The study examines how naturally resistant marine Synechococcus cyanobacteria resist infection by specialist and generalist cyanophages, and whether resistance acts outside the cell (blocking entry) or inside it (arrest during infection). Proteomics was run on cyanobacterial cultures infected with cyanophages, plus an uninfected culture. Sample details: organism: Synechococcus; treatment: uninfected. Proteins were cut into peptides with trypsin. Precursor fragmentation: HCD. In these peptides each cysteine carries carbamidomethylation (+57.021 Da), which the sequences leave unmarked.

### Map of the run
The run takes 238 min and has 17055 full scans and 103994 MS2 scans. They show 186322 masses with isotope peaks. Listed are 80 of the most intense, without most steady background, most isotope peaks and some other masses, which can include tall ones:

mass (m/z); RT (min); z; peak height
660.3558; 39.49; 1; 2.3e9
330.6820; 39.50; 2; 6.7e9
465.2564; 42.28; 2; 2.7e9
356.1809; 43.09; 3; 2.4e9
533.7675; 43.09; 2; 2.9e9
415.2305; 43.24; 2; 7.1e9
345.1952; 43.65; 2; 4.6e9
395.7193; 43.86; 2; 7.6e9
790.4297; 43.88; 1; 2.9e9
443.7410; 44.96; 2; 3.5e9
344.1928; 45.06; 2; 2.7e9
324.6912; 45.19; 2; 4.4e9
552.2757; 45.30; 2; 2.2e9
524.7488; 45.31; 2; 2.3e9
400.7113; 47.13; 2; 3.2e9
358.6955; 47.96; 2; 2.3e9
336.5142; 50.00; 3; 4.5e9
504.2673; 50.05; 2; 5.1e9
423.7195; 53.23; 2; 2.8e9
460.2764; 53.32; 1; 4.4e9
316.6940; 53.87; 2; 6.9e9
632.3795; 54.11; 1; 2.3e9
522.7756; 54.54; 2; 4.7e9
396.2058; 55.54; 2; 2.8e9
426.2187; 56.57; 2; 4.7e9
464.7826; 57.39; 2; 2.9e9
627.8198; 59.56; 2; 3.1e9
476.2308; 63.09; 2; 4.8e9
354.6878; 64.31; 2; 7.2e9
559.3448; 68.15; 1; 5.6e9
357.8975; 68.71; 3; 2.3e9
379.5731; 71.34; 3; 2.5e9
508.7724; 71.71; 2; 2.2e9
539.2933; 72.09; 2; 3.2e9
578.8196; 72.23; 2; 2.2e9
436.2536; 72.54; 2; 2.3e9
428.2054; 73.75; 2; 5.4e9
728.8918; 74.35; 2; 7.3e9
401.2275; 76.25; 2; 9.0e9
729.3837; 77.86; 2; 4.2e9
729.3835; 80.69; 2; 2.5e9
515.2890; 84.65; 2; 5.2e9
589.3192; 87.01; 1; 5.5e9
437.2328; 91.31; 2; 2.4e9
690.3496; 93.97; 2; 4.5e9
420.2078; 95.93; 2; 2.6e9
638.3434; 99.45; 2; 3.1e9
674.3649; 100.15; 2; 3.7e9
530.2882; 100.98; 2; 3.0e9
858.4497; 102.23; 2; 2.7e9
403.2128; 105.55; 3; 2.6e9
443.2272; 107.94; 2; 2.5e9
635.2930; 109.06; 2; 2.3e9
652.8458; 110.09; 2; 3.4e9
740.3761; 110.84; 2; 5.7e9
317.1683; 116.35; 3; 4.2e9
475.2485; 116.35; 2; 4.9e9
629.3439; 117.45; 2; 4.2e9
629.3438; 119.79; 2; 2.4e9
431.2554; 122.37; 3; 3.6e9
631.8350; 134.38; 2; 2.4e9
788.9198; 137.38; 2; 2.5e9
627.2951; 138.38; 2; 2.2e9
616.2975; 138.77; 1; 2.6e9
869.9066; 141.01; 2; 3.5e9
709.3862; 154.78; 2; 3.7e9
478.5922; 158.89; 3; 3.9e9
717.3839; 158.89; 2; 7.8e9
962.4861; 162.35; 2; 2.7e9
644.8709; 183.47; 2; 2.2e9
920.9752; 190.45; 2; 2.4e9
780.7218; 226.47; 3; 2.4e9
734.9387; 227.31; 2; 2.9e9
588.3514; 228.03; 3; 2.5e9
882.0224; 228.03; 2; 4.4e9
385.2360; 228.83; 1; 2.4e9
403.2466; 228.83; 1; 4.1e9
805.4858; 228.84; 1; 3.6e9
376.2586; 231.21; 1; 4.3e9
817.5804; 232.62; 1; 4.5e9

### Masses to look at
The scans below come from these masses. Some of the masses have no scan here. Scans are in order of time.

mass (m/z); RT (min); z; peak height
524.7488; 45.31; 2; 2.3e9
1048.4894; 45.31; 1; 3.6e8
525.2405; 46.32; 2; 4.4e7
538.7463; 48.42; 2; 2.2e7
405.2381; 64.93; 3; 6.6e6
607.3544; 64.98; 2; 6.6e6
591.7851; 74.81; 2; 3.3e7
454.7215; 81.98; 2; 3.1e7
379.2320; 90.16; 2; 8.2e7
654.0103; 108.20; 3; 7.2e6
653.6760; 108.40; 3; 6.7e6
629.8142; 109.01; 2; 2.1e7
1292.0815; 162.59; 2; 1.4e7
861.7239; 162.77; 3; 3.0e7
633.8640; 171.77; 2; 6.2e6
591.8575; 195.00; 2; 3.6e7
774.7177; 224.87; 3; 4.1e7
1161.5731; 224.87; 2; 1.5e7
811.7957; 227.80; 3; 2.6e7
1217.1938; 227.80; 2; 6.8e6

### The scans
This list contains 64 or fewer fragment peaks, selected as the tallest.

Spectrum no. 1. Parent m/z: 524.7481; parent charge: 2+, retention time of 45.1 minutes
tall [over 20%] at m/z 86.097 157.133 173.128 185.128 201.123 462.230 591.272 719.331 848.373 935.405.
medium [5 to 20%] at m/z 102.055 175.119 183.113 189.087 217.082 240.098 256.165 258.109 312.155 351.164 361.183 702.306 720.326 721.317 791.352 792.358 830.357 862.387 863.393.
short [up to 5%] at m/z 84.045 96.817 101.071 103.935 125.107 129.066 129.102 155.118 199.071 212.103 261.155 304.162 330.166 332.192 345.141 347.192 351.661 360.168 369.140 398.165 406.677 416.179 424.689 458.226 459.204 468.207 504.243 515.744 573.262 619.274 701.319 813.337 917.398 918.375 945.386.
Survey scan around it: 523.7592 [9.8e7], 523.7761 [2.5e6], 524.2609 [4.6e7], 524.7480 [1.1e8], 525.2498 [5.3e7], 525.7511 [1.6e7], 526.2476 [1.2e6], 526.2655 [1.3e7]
What each peak is:
175.119  y1+
304.162  y2+
361.183  y3+
462.230  y4+
591.272  y5+
719.331  y6+
360.168  y6++
848.373  y7+
424.689  y7++
935.405  y8+
468.207  y8++
201.123  b2+
330.166  b3+
458.226  b4+
573.262  y5-H2O+
701.319  y6-H2O+
702.306  y6-NH3+
351.164  y6-H2O++
830.357  y7-H2O+
416.179  y7-NH3++
917.398  y8-H2O+
918.375  y8-NH3+
459.204  y8-H2O++
183.113  b2-H2O+
312.155  b3-H2O+
173.128  a2+
515.744  precursor-H2O++
189.087  SE-CO internal
199.071  SE-H2O internal
217.082  SE internal
240.098  EQ-H2O internal
258.109  EQ internal
345.141  SEQ internal
84.045  Imm-E-H2O
86.097  Imm-L/I
101.071  Imm-Q
102.055  Imm-E
Possible sequences:
1) LSEQETGER (99%)

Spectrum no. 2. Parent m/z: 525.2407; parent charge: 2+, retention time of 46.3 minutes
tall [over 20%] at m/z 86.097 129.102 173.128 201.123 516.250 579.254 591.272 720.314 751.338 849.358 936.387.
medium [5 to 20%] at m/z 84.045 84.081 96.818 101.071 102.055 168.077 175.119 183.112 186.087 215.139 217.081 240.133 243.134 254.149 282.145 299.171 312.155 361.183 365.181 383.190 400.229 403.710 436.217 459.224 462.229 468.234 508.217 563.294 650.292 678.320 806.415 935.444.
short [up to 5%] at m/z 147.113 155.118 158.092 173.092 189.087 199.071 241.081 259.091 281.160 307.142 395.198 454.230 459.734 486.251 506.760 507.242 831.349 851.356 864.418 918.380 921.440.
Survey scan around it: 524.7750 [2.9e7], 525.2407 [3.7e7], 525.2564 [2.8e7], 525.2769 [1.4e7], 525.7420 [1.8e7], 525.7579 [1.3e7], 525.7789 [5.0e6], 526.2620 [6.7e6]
Against scan 1, the neutral mass is about 0.99 Da heavier. Shared peaks include that scan's b2+, y1+, y3+, y4+ and y5+. Moved by the same mass: that scan's y6+ to 720.314, y7+ to 849.358, y8+ to 936.387.
What each peak is:
175.119  y1+
361.183  y3+
462.229  y4+
591.272  y5+
720.314  y6+
849.358  y7+
936.387  y8+
201.123  b2+
158.092  y1-NH3+
831.349  y7-H2O+
918.380  y8-H2O+
183.112  b2-H2O+
312.155  b3-H2O+
173.128  a2+
189.087  SE-CO internal
199.071  SE-H2O internal
217.081  SE internal
241.081  EQ(deam)-H2O internal
259.091  EQ(deam) internal
84.045  Imm-E-H2O
86.097  Imm-L/I
102.055  Imm-E
Possible sequences:
1) LSEQ(deam)ETGER (99%)

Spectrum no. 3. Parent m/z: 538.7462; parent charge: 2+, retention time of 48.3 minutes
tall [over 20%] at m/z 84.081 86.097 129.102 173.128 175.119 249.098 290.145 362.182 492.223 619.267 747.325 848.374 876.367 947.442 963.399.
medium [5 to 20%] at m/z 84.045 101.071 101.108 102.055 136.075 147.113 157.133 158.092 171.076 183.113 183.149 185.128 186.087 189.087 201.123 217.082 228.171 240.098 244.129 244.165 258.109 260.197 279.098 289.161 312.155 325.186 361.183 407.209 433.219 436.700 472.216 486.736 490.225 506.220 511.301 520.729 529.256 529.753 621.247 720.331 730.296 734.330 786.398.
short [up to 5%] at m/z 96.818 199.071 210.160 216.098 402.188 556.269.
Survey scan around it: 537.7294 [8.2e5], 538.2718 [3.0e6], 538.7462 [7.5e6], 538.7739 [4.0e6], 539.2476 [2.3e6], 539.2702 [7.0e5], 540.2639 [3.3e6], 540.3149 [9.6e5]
Compared with scan 1, the neutral mass is about 28.00 Da heavier. Shared peaks include scan 1's b2+, y1+ and y3+. Moved by the same mass: scan 1's y4+ to 490.225, y5+ to 619.267, y6+ to 747.325, y7+ to 876.367, y8+ to 963.399.
What each peak is:
175.119  y1+
361.183  y3+
490.225  y4+
619.267  y5+
747.325  y6+
876.367  y7+
963.399  y8+
201.123  b2+
158.092  y1-NH3+
472.216  y4-H2O+
730.296  y6-NH3+
183.113  b2-H2O+
312.155  b3-H2O+
173.128  a2+
84.045  Imm-E-H2O
86.097  Imm-L/I
101.071  Imm-Q
102.055  Imm-E
Possible sequences:
1) LSEQET(fo)GER (90%)

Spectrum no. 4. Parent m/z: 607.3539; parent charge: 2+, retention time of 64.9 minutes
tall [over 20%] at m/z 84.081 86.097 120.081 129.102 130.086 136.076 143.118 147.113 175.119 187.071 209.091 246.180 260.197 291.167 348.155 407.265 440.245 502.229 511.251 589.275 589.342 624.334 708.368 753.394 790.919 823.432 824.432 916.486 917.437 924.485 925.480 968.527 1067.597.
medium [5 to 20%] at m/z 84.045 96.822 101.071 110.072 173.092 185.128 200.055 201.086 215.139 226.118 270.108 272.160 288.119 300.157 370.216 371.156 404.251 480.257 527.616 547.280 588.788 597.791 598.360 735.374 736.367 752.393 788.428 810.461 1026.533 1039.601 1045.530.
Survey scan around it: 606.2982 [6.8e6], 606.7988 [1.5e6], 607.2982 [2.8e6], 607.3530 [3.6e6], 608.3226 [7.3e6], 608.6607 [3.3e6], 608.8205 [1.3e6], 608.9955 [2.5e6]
What each peak is:
147.113  y1+
246.180  y2+
404.251  y4+
370.216  b7++
810.461  b8+
968.527  b10+
1067.597  b11+
129.102  y1-H2O+
130.086  y1-NH3+
440.245  b9-H2O++
1039.601  a11+
598.360  precursor-H2O++
84.045  Imm-Q-NH3
84.081  Imm-K-NH3
86.097  Imm-L/I
101.071  Imm-Q
Possible sequences:
1) GRGQQLVASAVK (90%)

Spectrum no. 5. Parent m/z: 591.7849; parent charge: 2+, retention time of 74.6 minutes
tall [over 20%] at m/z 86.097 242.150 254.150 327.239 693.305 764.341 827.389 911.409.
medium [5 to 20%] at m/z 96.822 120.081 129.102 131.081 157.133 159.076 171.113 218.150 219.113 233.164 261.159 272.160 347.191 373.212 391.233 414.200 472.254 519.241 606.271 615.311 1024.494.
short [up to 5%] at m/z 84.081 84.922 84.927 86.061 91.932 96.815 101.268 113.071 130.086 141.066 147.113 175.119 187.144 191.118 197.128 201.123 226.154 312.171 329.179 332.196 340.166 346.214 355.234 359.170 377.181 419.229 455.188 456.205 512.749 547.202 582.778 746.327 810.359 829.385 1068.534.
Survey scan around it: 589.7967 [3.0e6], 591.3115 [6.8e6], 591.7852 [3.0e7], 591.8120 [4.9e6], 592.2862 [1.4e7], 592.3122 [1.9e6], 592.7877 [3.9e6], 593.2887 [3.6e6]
What each peak is:
147.113  y1+
218.150  y2+
347.191  y3+
519.241  y5+
606.271  y6+
693.305  y7+
764.341  y8+
911.409  y9+
456.205  y9++
1024.494  y10+
512.749  y10++
159.076  b2+
272.160  b3+
419.229  b4+
129.102  y1-H2O+
130.086  y1-NH3+
201.123  y2-NH3+
329.179  y3-H2O+
746.327  y8-H2O+
141.066  b2-H2O+
254.150  b3-H2O+
472.254  b5-H2O+
131.081  a2+
391.233  a4+
582.778  precursor-H2O++
191.118  FA-CO internal
219.113  FA internal
233.164  LF-CO internal
261.159  LF internal
332.196  LFA internal
84.081  Imm-K-NH3
86.097  Imm-L/I
120.081  Imm-F
Possible sequences:
1) GTLFASSGDEAK (99%)
Likely interfering peptide: IGAIPDQNPEK [z=2] - b2+ 171.113, b3+ 242.150, b4+ 355.234, y5+ 615.311, y7+ 827.389, y10+ 1068.534

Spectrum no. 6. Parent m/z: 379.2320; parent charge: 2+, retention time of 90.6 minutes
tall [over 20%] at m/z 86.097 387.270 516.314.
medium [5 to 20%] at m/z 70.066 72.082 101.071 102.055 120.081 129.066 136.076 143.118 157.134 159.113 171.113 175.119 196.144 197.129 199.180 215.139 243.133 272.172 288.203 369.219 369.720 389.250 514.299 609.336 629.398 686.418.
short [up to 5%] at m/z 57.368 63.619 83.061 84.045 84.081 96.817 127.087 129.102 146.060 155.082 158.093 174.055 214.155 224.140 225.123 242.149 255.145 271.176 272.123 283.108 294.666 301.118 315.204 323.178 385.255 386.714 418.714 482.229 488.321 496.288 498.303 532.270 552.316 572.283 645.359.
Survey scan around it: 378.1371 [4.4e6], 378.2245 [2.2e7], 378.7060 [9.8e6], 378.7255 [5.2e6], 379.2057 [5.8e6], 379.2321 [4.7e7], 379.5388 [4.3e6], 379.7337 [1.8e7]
What each peak is:
175.119  y1+
288.203  y2+
629.398  y5+
315.204  y5++
686.418  y6+
129.066  b2+
158.093  y1-NH3+
271.176  y2-NH3+
101.071  a2+
86.097  Imm-L/I
Possible sequences:
1) AGDLLLR (25%)

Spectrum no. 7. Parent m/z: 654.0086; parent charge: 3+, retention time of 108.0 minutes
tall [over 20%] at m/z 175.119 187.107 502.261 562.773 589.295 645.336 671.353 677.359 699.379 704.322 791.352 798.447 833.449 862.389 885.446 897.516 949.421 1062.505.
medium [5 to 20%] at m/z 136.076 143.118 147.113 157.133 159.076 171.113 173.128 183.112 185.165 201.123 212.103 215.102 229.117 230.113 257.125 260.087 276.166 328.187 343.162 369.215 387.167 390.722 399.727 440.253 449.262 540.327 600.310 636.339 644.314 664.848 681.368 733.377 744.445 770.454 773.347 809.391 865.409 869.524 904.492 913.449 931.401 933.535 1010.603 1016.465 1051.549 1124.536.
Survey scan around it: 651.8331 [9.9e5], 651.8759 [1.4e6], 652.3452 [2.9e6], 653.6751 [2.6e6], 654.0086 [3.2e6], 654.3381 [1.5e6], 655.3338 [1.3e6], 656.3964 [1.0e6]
What each peak is:
175.119  y1+
276.166  y2+
502.261  y4+
589.295  y5+
704.322  y6+
791.352  y7+
862.389  y8+
949.421  y9+
1062.505  y10+
699.379  b7+
798.447  b8+
399.727  b8++
897.516  b9+
449.262  b9++
1010.603  b10+
773.347  y7-H2O+
681.368  b7-H2O+
390.722  b8-H2O++
440.253  b9-H2O++
677.359  b14-NH3++
770.454  a8+
869.524  a9+
159.076  GT internal
173.128  TV-CO internal
183.112  TV-H2O internal
201.123  TV internal
212.103  AGT-H2O internal
230.113  AGT internal
Possible sequences:
1) LRAEAGTVVLSASDSPETR with an M+1 precursor (99%)

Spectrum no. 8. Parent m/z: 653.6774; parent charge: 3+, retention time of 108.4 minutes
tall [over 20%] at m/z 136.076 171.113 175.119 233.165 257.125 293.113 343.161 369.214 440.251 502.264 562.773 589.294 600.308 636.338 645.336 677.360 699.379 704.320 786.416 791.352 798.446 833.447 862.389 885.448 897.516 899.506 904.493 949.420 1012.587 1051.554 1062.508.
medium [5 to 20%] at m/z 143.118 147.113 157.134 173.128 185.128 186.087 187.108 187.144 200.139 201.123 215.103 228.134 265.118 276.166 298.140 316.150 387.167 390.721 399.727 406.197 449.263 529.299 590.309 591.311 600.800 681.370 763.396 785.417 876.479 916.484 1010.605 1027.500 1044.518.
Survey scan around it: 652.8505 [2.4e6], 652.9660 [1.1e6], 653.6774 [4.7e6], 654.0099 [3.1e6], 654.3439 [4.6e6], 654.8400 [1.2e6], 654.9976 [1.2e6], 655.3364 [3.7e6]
What each peak is:
175.119  y1+
276.166  y2+
502.264  y4+
589.294  y5+
704.320  y6+
791.352  y7+
862.389  y8+
949.420  y9+
1062.508  y10+
699.379  b7+
798.446  b8+
399.727  b8++
897.516  b9+
449.263  b9++
1010.605  b10+
681.370  b7-H2O+
390.721  b8-H2O++
677.360  b14-NH3++
173.128  TV-CO internal
201.123  TV internal
Possible sequences:
1) LRAEAGTVVLSASDSPETR (99%)

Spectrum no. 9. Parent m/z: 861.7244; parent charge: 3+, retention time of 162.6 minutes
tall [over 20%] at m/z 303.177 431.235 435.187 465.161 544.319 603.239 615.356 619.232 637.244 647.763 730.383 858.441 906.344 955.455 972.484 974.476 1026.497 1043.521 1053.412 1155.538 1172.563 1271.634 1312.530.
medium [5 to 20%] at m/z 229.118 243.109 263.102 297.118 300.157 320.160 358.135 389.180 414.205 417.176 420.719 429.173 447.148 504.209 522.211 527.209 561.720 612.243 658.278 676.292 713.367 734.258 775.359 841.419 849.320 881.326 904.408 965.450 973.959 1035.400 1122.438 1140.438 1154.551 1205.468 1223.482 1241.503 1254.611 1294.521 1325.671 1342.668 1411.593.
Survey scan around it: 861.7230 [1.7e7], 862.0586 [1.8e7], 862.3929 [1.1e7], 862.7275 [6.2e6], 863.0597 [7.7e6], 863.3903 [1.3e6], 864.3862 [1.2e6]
What each peak is:
303.177  y2+
431.235  y3+
544.319  y4+
615.356  y5+
730.383  y6+
858.441  y7+
972.484  y8+
1043.521  y9+
1172.563  y10+
1271.634  y11+
1342.668  y12+
973.959  y18++
320.160  b3+
435.187  b4+
637.244  b6+
849.320  b8+
906.344  b9+
1053.412  b10+
1140.438  b11+
1241.503  b12+
1312.530  b13+
1411.593  b14+
414.205  y3-NH3+
841.419  y7-NH3+
420.719  y7-H2O++
955.455  y8-NH3+
1026.497  y9-NH3+
1154.551  y10-H2O+
1155.538  y10-NH3+
1254.611  y11-NH3+
965.450  y18-NH3++
417.176  b4-H2O+
504.209  b5-H2O+
619.232  b6-H2O+
1035.400  b10-H2O+
1122.438  b11-H2O+
1223.482  b12-H2O+
1294.521  b13-H2O+
229.118  VE internal
243.109  NQ internal
263.102  FD internal
300.157  AVE internal
358.135  NQD internal
429.173  ANQD internal
465.161  FDSD internal
Possible sequences:
1) TAFDSDPDGFSTAVEANQDALQQR (99%)

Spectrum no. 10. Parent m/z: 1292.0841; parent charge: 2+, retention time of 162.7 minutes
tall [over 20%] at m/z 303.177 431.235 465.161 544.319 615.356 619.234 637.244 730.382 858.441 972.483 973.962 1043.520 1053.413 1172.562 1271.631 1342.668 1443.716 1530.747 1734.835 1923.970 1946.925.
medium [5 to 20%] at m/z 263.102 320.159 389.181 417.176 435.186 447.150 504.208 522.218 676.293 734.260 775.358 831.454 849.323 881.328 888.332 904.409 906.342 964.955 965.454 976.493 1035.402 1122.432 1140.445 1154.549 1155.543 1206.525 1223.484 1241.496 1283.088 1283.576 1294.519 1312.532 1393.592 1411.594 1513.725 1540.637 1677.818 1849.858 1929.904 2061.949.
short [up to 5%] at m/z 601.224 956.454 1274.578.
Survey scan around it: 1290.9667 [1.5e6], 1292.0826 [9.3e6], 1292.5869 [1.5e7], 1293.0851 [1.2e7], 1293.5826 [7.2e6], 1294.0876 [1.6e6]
Same neutral mass as scan 9, at another charge and at about the same time. Recurring here: scan 9's y6+, y7+, y8+, y9+, y10+, y11+, y12+ and y18++.
What each peak is:
303.177  y2+
431.235  y3+
544.319  y4+
615.356  y5+
730.382  y6+
858.441  y7+
972.483  y8+
1043.520  y9+
1172.562  y10+
1271.631  y11+
1342.668  y12+
1443.716  y13+
1530.747  y14+
1677.818  y15+
1734.835  y16+
1849.858  y17+
1946.925  y18+
973.962  y18++
2061.949  y19+
320.159  b3+
435.186  b4+
522.218  b5+
637.244  b6+
849.323  b8+
906.342  b9+
1053.413  b10+
1140.445  b11+
1241.496  b12+
1312.532  b13+
1411.594  b14+
1540.637  b15+
1154.549  y10-H2O+
1155.543  y10-NH3+
1513.725  y14-NH3+
1929.904  y18-NH3+
964.955  y18-H2O++
965.454  y18-NH3++
417.176  b4-H2O+
504.208  b5-H2O+
619.234  b6-H2O+
888.332  b9-H2O+
1035.402  b10-H2O+
1122.432  b11-H2O+
1223.484  b12-H2O+
1294.519  b13-H2O+
1393.592  b14-H2O+
1283.576  precursor-NH3++
263.102  FD internal
465.161  FDSD internal
Possible sequences:
1) TAFDSDPDGFSTAVEANQDALQQR (99%)

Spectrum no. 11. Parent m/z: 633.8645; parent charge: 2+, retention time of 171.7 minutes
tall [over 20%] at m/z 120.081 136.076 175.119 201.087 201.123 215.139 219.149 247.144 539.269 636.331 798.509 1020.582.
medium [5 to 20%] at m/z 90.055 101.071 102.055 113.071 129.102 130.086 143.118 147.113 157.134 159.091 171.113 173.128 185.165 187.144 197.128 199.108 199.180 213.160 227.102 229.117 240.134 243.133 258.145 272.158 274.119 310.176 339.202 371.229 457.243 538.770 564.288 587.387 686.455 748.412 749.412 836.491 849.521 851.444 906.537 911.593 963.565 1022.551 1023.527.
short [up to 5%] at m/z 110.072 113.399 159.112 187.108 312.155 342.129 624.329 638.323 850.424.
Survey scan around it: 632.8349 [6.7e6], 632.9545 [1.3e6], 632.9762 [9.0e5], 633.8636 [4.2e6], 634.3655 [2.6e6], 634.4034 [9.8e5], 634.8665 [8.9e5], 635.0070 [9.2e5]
What each peak is:
175.119  y1+
587.387  y5+
686.455  y6+
849.521  y7+
906.537  y8+
963.565  y9+
1020.582  y10+
247.144  b2+
219.149  a2+
173.128  VT-CO internal
185.165  VL-CO internal
201.123  VT internal
213.160  VL internal
120.081  Imm-F
136.076  Imm-Y
Possible sequences:
1) FVGGGYVTVLVR (99%)

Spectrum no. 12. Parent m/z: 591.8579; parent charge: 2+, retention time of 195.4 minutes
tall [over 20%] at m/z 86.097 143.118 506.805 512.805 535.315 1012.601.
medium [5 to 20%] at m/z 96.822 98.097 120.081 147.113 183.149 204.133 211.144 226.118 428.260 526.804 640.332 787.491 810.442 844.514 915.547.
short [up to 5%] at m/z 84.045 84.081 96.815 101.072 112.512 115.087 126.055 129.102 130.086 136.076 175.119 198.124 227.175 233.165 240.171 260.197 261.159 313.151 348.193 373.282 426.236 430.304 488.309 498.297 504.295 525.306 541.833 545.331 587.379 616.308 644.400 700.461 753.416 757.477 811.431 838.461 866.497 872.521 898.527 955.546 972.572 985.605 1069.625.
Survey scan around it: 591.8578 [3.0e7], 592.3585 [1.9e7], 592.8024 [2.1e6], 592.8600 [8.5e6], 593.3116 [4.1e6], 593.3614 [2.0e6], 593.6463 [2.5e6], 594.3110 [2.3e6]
What each peak is:
147.113  y1+
260.197  y2+
430.304  y4+
972.572  y9+
1069.625  y10+
535.315  y10++
211.144  b2+
753.416  b7+
129.102  y1-H2O+
130.086  y1-NH3+
955.546  y9-NH3+
526.804  y10-NH3++
183.149  a2+
640.332  PDLINS internal
84.081  Imm-K-NH3
86.097  Imm-L/I
Possible sequences:
1) LPDLINSAVLK (65%)

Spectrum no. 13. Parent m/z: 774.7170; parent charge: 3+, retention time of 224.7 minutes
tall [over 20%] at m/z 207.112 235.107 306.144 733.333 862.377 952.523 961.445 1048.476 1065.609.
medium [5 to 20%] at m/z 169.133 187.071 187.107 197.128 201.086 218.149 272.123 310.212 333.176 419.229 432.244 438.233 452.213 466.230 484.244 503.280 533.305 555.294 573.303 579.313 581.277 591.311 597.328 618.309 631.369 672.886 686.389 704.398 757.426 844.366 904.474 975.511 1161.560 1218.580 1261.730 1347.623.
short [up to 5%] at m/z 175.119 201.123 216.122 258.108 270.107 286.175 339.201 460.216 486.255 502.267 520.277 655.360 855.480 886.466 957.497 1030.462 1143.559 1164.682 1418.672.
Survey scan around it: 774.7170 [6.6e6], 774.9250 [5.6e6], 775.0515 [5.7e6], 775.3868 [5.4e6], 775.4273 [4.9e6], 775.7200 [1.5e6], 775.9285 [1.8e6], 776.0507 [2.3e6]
What each peak is:
218.149  y2+
333.176  y3+
432.244  y4+
503.280  y5+
618.309  y6+
733.333  y7+
862.377  y8+
961.445  y9+
1048.476  y10+
1218.580  y12+
1347.623  y13+
1418.672  y14+
235.107  b2+
306.144  b3+
419.229  b4+
520.277  b5+
591.311  b6+
704.398  b7+
904.474  b9+
975.511  b10+
201.123  y2-NH3+
486.255  y5-NH3+
844.366  y8-H2O+
1030.462  y10-H2O+
502.267  b5-H2O+
573.303  b6-H2O+
686.389  b7-H2O+
757.426  b8-H2O+
886.466  b9-H2O+
957.497  b10-H2O+
1143.559  b12-H2O+
207.112  a2+
1161.560  precursor++
187.071  EG internal
187.107  SV internal
201.086  AE internal
258.108  AEG internal
272.123  AEA internal
286.175  ALT internal
Possible sequences:
1) SFALTALAEAEGISVEDDAVDAK (99%)

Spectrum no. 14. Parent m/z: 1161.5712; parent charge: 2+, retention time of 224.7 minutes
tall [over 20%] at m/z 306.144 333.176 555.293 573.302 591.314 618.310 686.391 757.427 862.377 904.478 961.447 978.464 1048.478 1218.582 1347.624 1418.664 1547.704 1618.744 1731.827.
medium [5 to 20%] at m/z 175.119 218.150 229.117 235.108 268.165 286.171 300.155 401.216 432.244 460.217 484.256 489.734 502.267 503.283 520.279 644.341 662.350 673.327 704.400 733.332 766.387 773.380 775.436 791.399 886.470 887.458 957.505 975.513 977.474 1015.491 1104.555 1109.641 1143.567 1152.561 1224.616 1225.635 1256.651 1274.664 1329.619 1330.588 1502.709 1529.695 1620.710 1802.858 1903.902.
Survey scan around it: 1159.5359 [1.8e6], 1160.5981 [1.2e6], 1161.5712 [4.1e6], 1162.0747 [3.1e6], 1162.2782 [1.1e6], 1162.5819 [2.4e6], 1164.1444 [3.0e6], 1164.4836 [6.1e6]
Same neutral mass as scan 13, in a different charge state and at about the same time. Recurring here: that scan's y6+, y7+, y8+, y9+, y10+, y12+, y13+ and y14+.
What each peak is:
218.150  y2+
333.176  y3+
432.244  y4+
503.283  y5+
618.310  y6+
733.332  y7+
862.377  y8+
961.447  y9+
1048.478  y10+
1218.582  y12+
1347.624  y13+
1418.664  y14+
1547.704  y15+
1618.744  y16+
1731.827  y17+
1802.858  y18+
1903.902  y19+
235.108  b2+
306.144  b3+
520.279  b5+
591.314  b6+
704.400  b7+
775.436  b8+
904.478  b9+
975.513  b10+
1104.555  b11+
1274.664  b13+
1329.619  y13-H2O+
1330.588  y13-NH3+
1529.695  y15-H2O+
401.216  b4-H2O+
502.267  b5-H2O+
573.302  b6-H2O+
686.391  b7-H2O+
757.427  b8-H2O+
886.470  b9-H2O+
957.505  b10-H2O+
1143.567  b12-H2O+
1256.651  b13-H2O+
1152.561  precursor-H2O++
229.117  VE internal
300.155  EGI internal
Possible sequences:
1) SFALTALAEAEGISVEDDAVDAK (99%)

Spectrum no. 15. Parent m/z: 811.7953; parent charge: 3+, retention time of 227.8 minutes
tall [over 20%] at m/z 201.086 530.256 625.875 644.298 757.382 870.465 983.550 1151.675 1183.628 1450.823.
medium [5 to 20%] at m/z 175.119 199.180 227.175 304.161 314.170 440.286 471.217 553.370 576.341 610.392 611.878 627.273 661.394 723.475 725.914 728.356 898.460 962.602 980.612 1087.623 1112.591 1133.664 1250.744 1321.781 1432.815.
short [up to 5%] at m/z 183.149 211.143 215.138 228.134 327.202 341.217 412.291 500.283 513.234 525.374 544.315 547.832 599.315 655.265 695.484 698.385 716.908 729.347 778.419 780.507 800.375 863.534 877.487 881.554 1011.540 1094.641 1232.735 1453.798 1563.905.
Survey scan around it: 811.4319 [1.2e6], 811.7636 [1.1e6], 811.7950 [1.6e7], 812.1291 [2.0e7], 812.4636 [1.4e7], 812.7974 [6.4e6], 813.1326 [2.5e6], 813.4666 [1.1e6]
What each peak is:
175.119  y1+
304.161  y2+
530.256  y4+
644.298  y5+
757.382  y6+
870.465  y7+
983.550  y8+
1112.591  y9+
1183.628  y10+
327.202  b4+
440.286  b5+
553.370  b6+
610.392  b7+
723.475  b8+
980.612  b11+
1151.675  b14+
1250.744  b15+
1321.781  b16+
1450.823  b17+
1563.905  b18+
513.234  y4-NH3+
627.273  y5-NH3+
863.534  b10-H2O+
962.602  b11-H2O+
1133.664  b14-H2O+
1232.735  b15-H2O+
1432.815  b17-H2O+
412.291  a5+
525.374  a6+
695.484  a8+
199.180  LL-CO internal
201.086  AE internal
227.175  LL internal
228.134  LN internal
314.170  AEI internal
341.217  LLN internal
Possible sequences:
1) IGVGLLGLGTVGGGVAEILLNPEER (99%)

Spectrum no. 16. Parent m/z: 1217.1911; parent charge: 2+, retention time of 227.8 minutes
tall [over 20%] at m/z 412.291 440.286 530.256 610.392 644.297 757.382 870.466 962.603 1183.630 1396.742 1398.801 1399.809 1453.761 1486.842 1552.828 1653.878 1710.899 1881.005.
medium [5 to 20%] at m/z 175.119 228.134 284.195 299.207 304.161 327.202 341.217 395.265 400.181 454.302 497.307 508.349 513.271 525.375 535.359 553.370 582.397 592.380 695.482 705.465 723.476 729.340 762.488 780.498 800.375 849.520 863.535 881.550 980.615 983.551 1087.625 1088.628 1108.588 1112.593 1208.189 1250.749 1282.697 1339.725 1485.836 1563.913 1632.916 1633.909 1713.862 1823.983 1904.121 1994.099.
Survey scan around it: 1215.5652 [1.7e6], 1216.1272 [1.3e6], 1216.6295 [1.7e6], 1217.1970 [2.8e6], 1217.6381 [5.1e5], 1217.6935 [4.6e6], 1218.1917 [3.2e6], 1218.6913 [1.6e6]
The same neutral mass as scan 15, at another charge and at about the same time. Recurring here: scan 15's y2+, y4+, y5+, y6+, y7+, y8+, y9+ and y10+.
What each peak is:
175.119  y1+
304.161  y2+
530.256  y4+
644.297  y5+
757.382  y6+
870.466  y7+
983.551  y8+
1112.593  y9+
1183.630  y10+
1282.697  y11+
1339.725  y12+
1396.742  y13+
1453.761  y14+
1552.828  y15+
1653.878  y16+
1710.899  y17+
1823.983  y18+
1881.005  y19+
1994.099  y20+
327.202  b4+
440.286  b5+
553.370  b6+
610.392  b7+
723.476  b8+
780.498  b9+
881.550  b10+
980.615  b11+
1250.749  b15+
1563.913  b18+
1904.121  b21+
535.359  b6-H2O+
592.380  b7-H2O+
705.465  b8-H2O+
762.488  b9-H2O+
863.535  b10-H2O+
962.603  b11-H2O+
299.207  a4+
412.291  a5+
525.375  a6+
582.397  a7+
695.482  a8+
1208.189  precursor-H2O++
228.134  LN internal
284.195  GLL internal
341.217  LLN internal
454.302  ILLN internal
Possible sequences:
1) IGVGLLGLGTVGGGVAEILLNPEER (98%)

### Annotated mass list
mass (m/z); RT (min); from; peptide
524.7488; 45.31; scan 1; LSEQETGER
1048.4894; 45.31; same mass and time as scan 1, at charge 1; LSEQETGER
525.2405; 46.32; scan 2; LSEQ(deam)ETGER
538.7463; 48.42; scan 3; LSEQET(fo)GER
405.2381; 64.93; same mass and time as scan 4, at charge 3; GRGQQLVASAVK
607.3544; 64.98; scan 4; GRGQQLVASAVK
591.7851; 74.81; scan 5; GTLFASSGDEAK
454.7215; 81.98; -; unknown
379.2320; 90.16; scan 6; AGDLLLR (only a guess)
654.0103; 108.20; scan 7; LRAEAGTVVLSASDSPETR with an M+1 precursor
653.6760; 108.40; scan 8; LRAEAGTVVLSASDSPETR
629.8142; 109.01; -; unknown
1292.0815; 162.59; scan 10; TAFDSDPDGFSTAVEANQDALQQR
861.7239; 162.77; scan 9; TAFDSDPDGFSTAVEANQDALQQR
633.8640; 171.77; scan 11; FVGGGYVTVLVR
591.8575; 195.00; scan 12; LPDLINSAVLK (uncertain)
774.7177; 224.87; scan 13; SFALTALAEAEGISVEDDAVDAK
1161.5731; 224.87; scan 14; SFALTALAEAEGISVEDDAVDAK
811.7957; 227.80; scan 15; IGVGLLGLGTVGGGVAEILLNPEER
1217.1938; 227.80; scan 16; IGVGLLGLGTVGGGVAEILLNPEER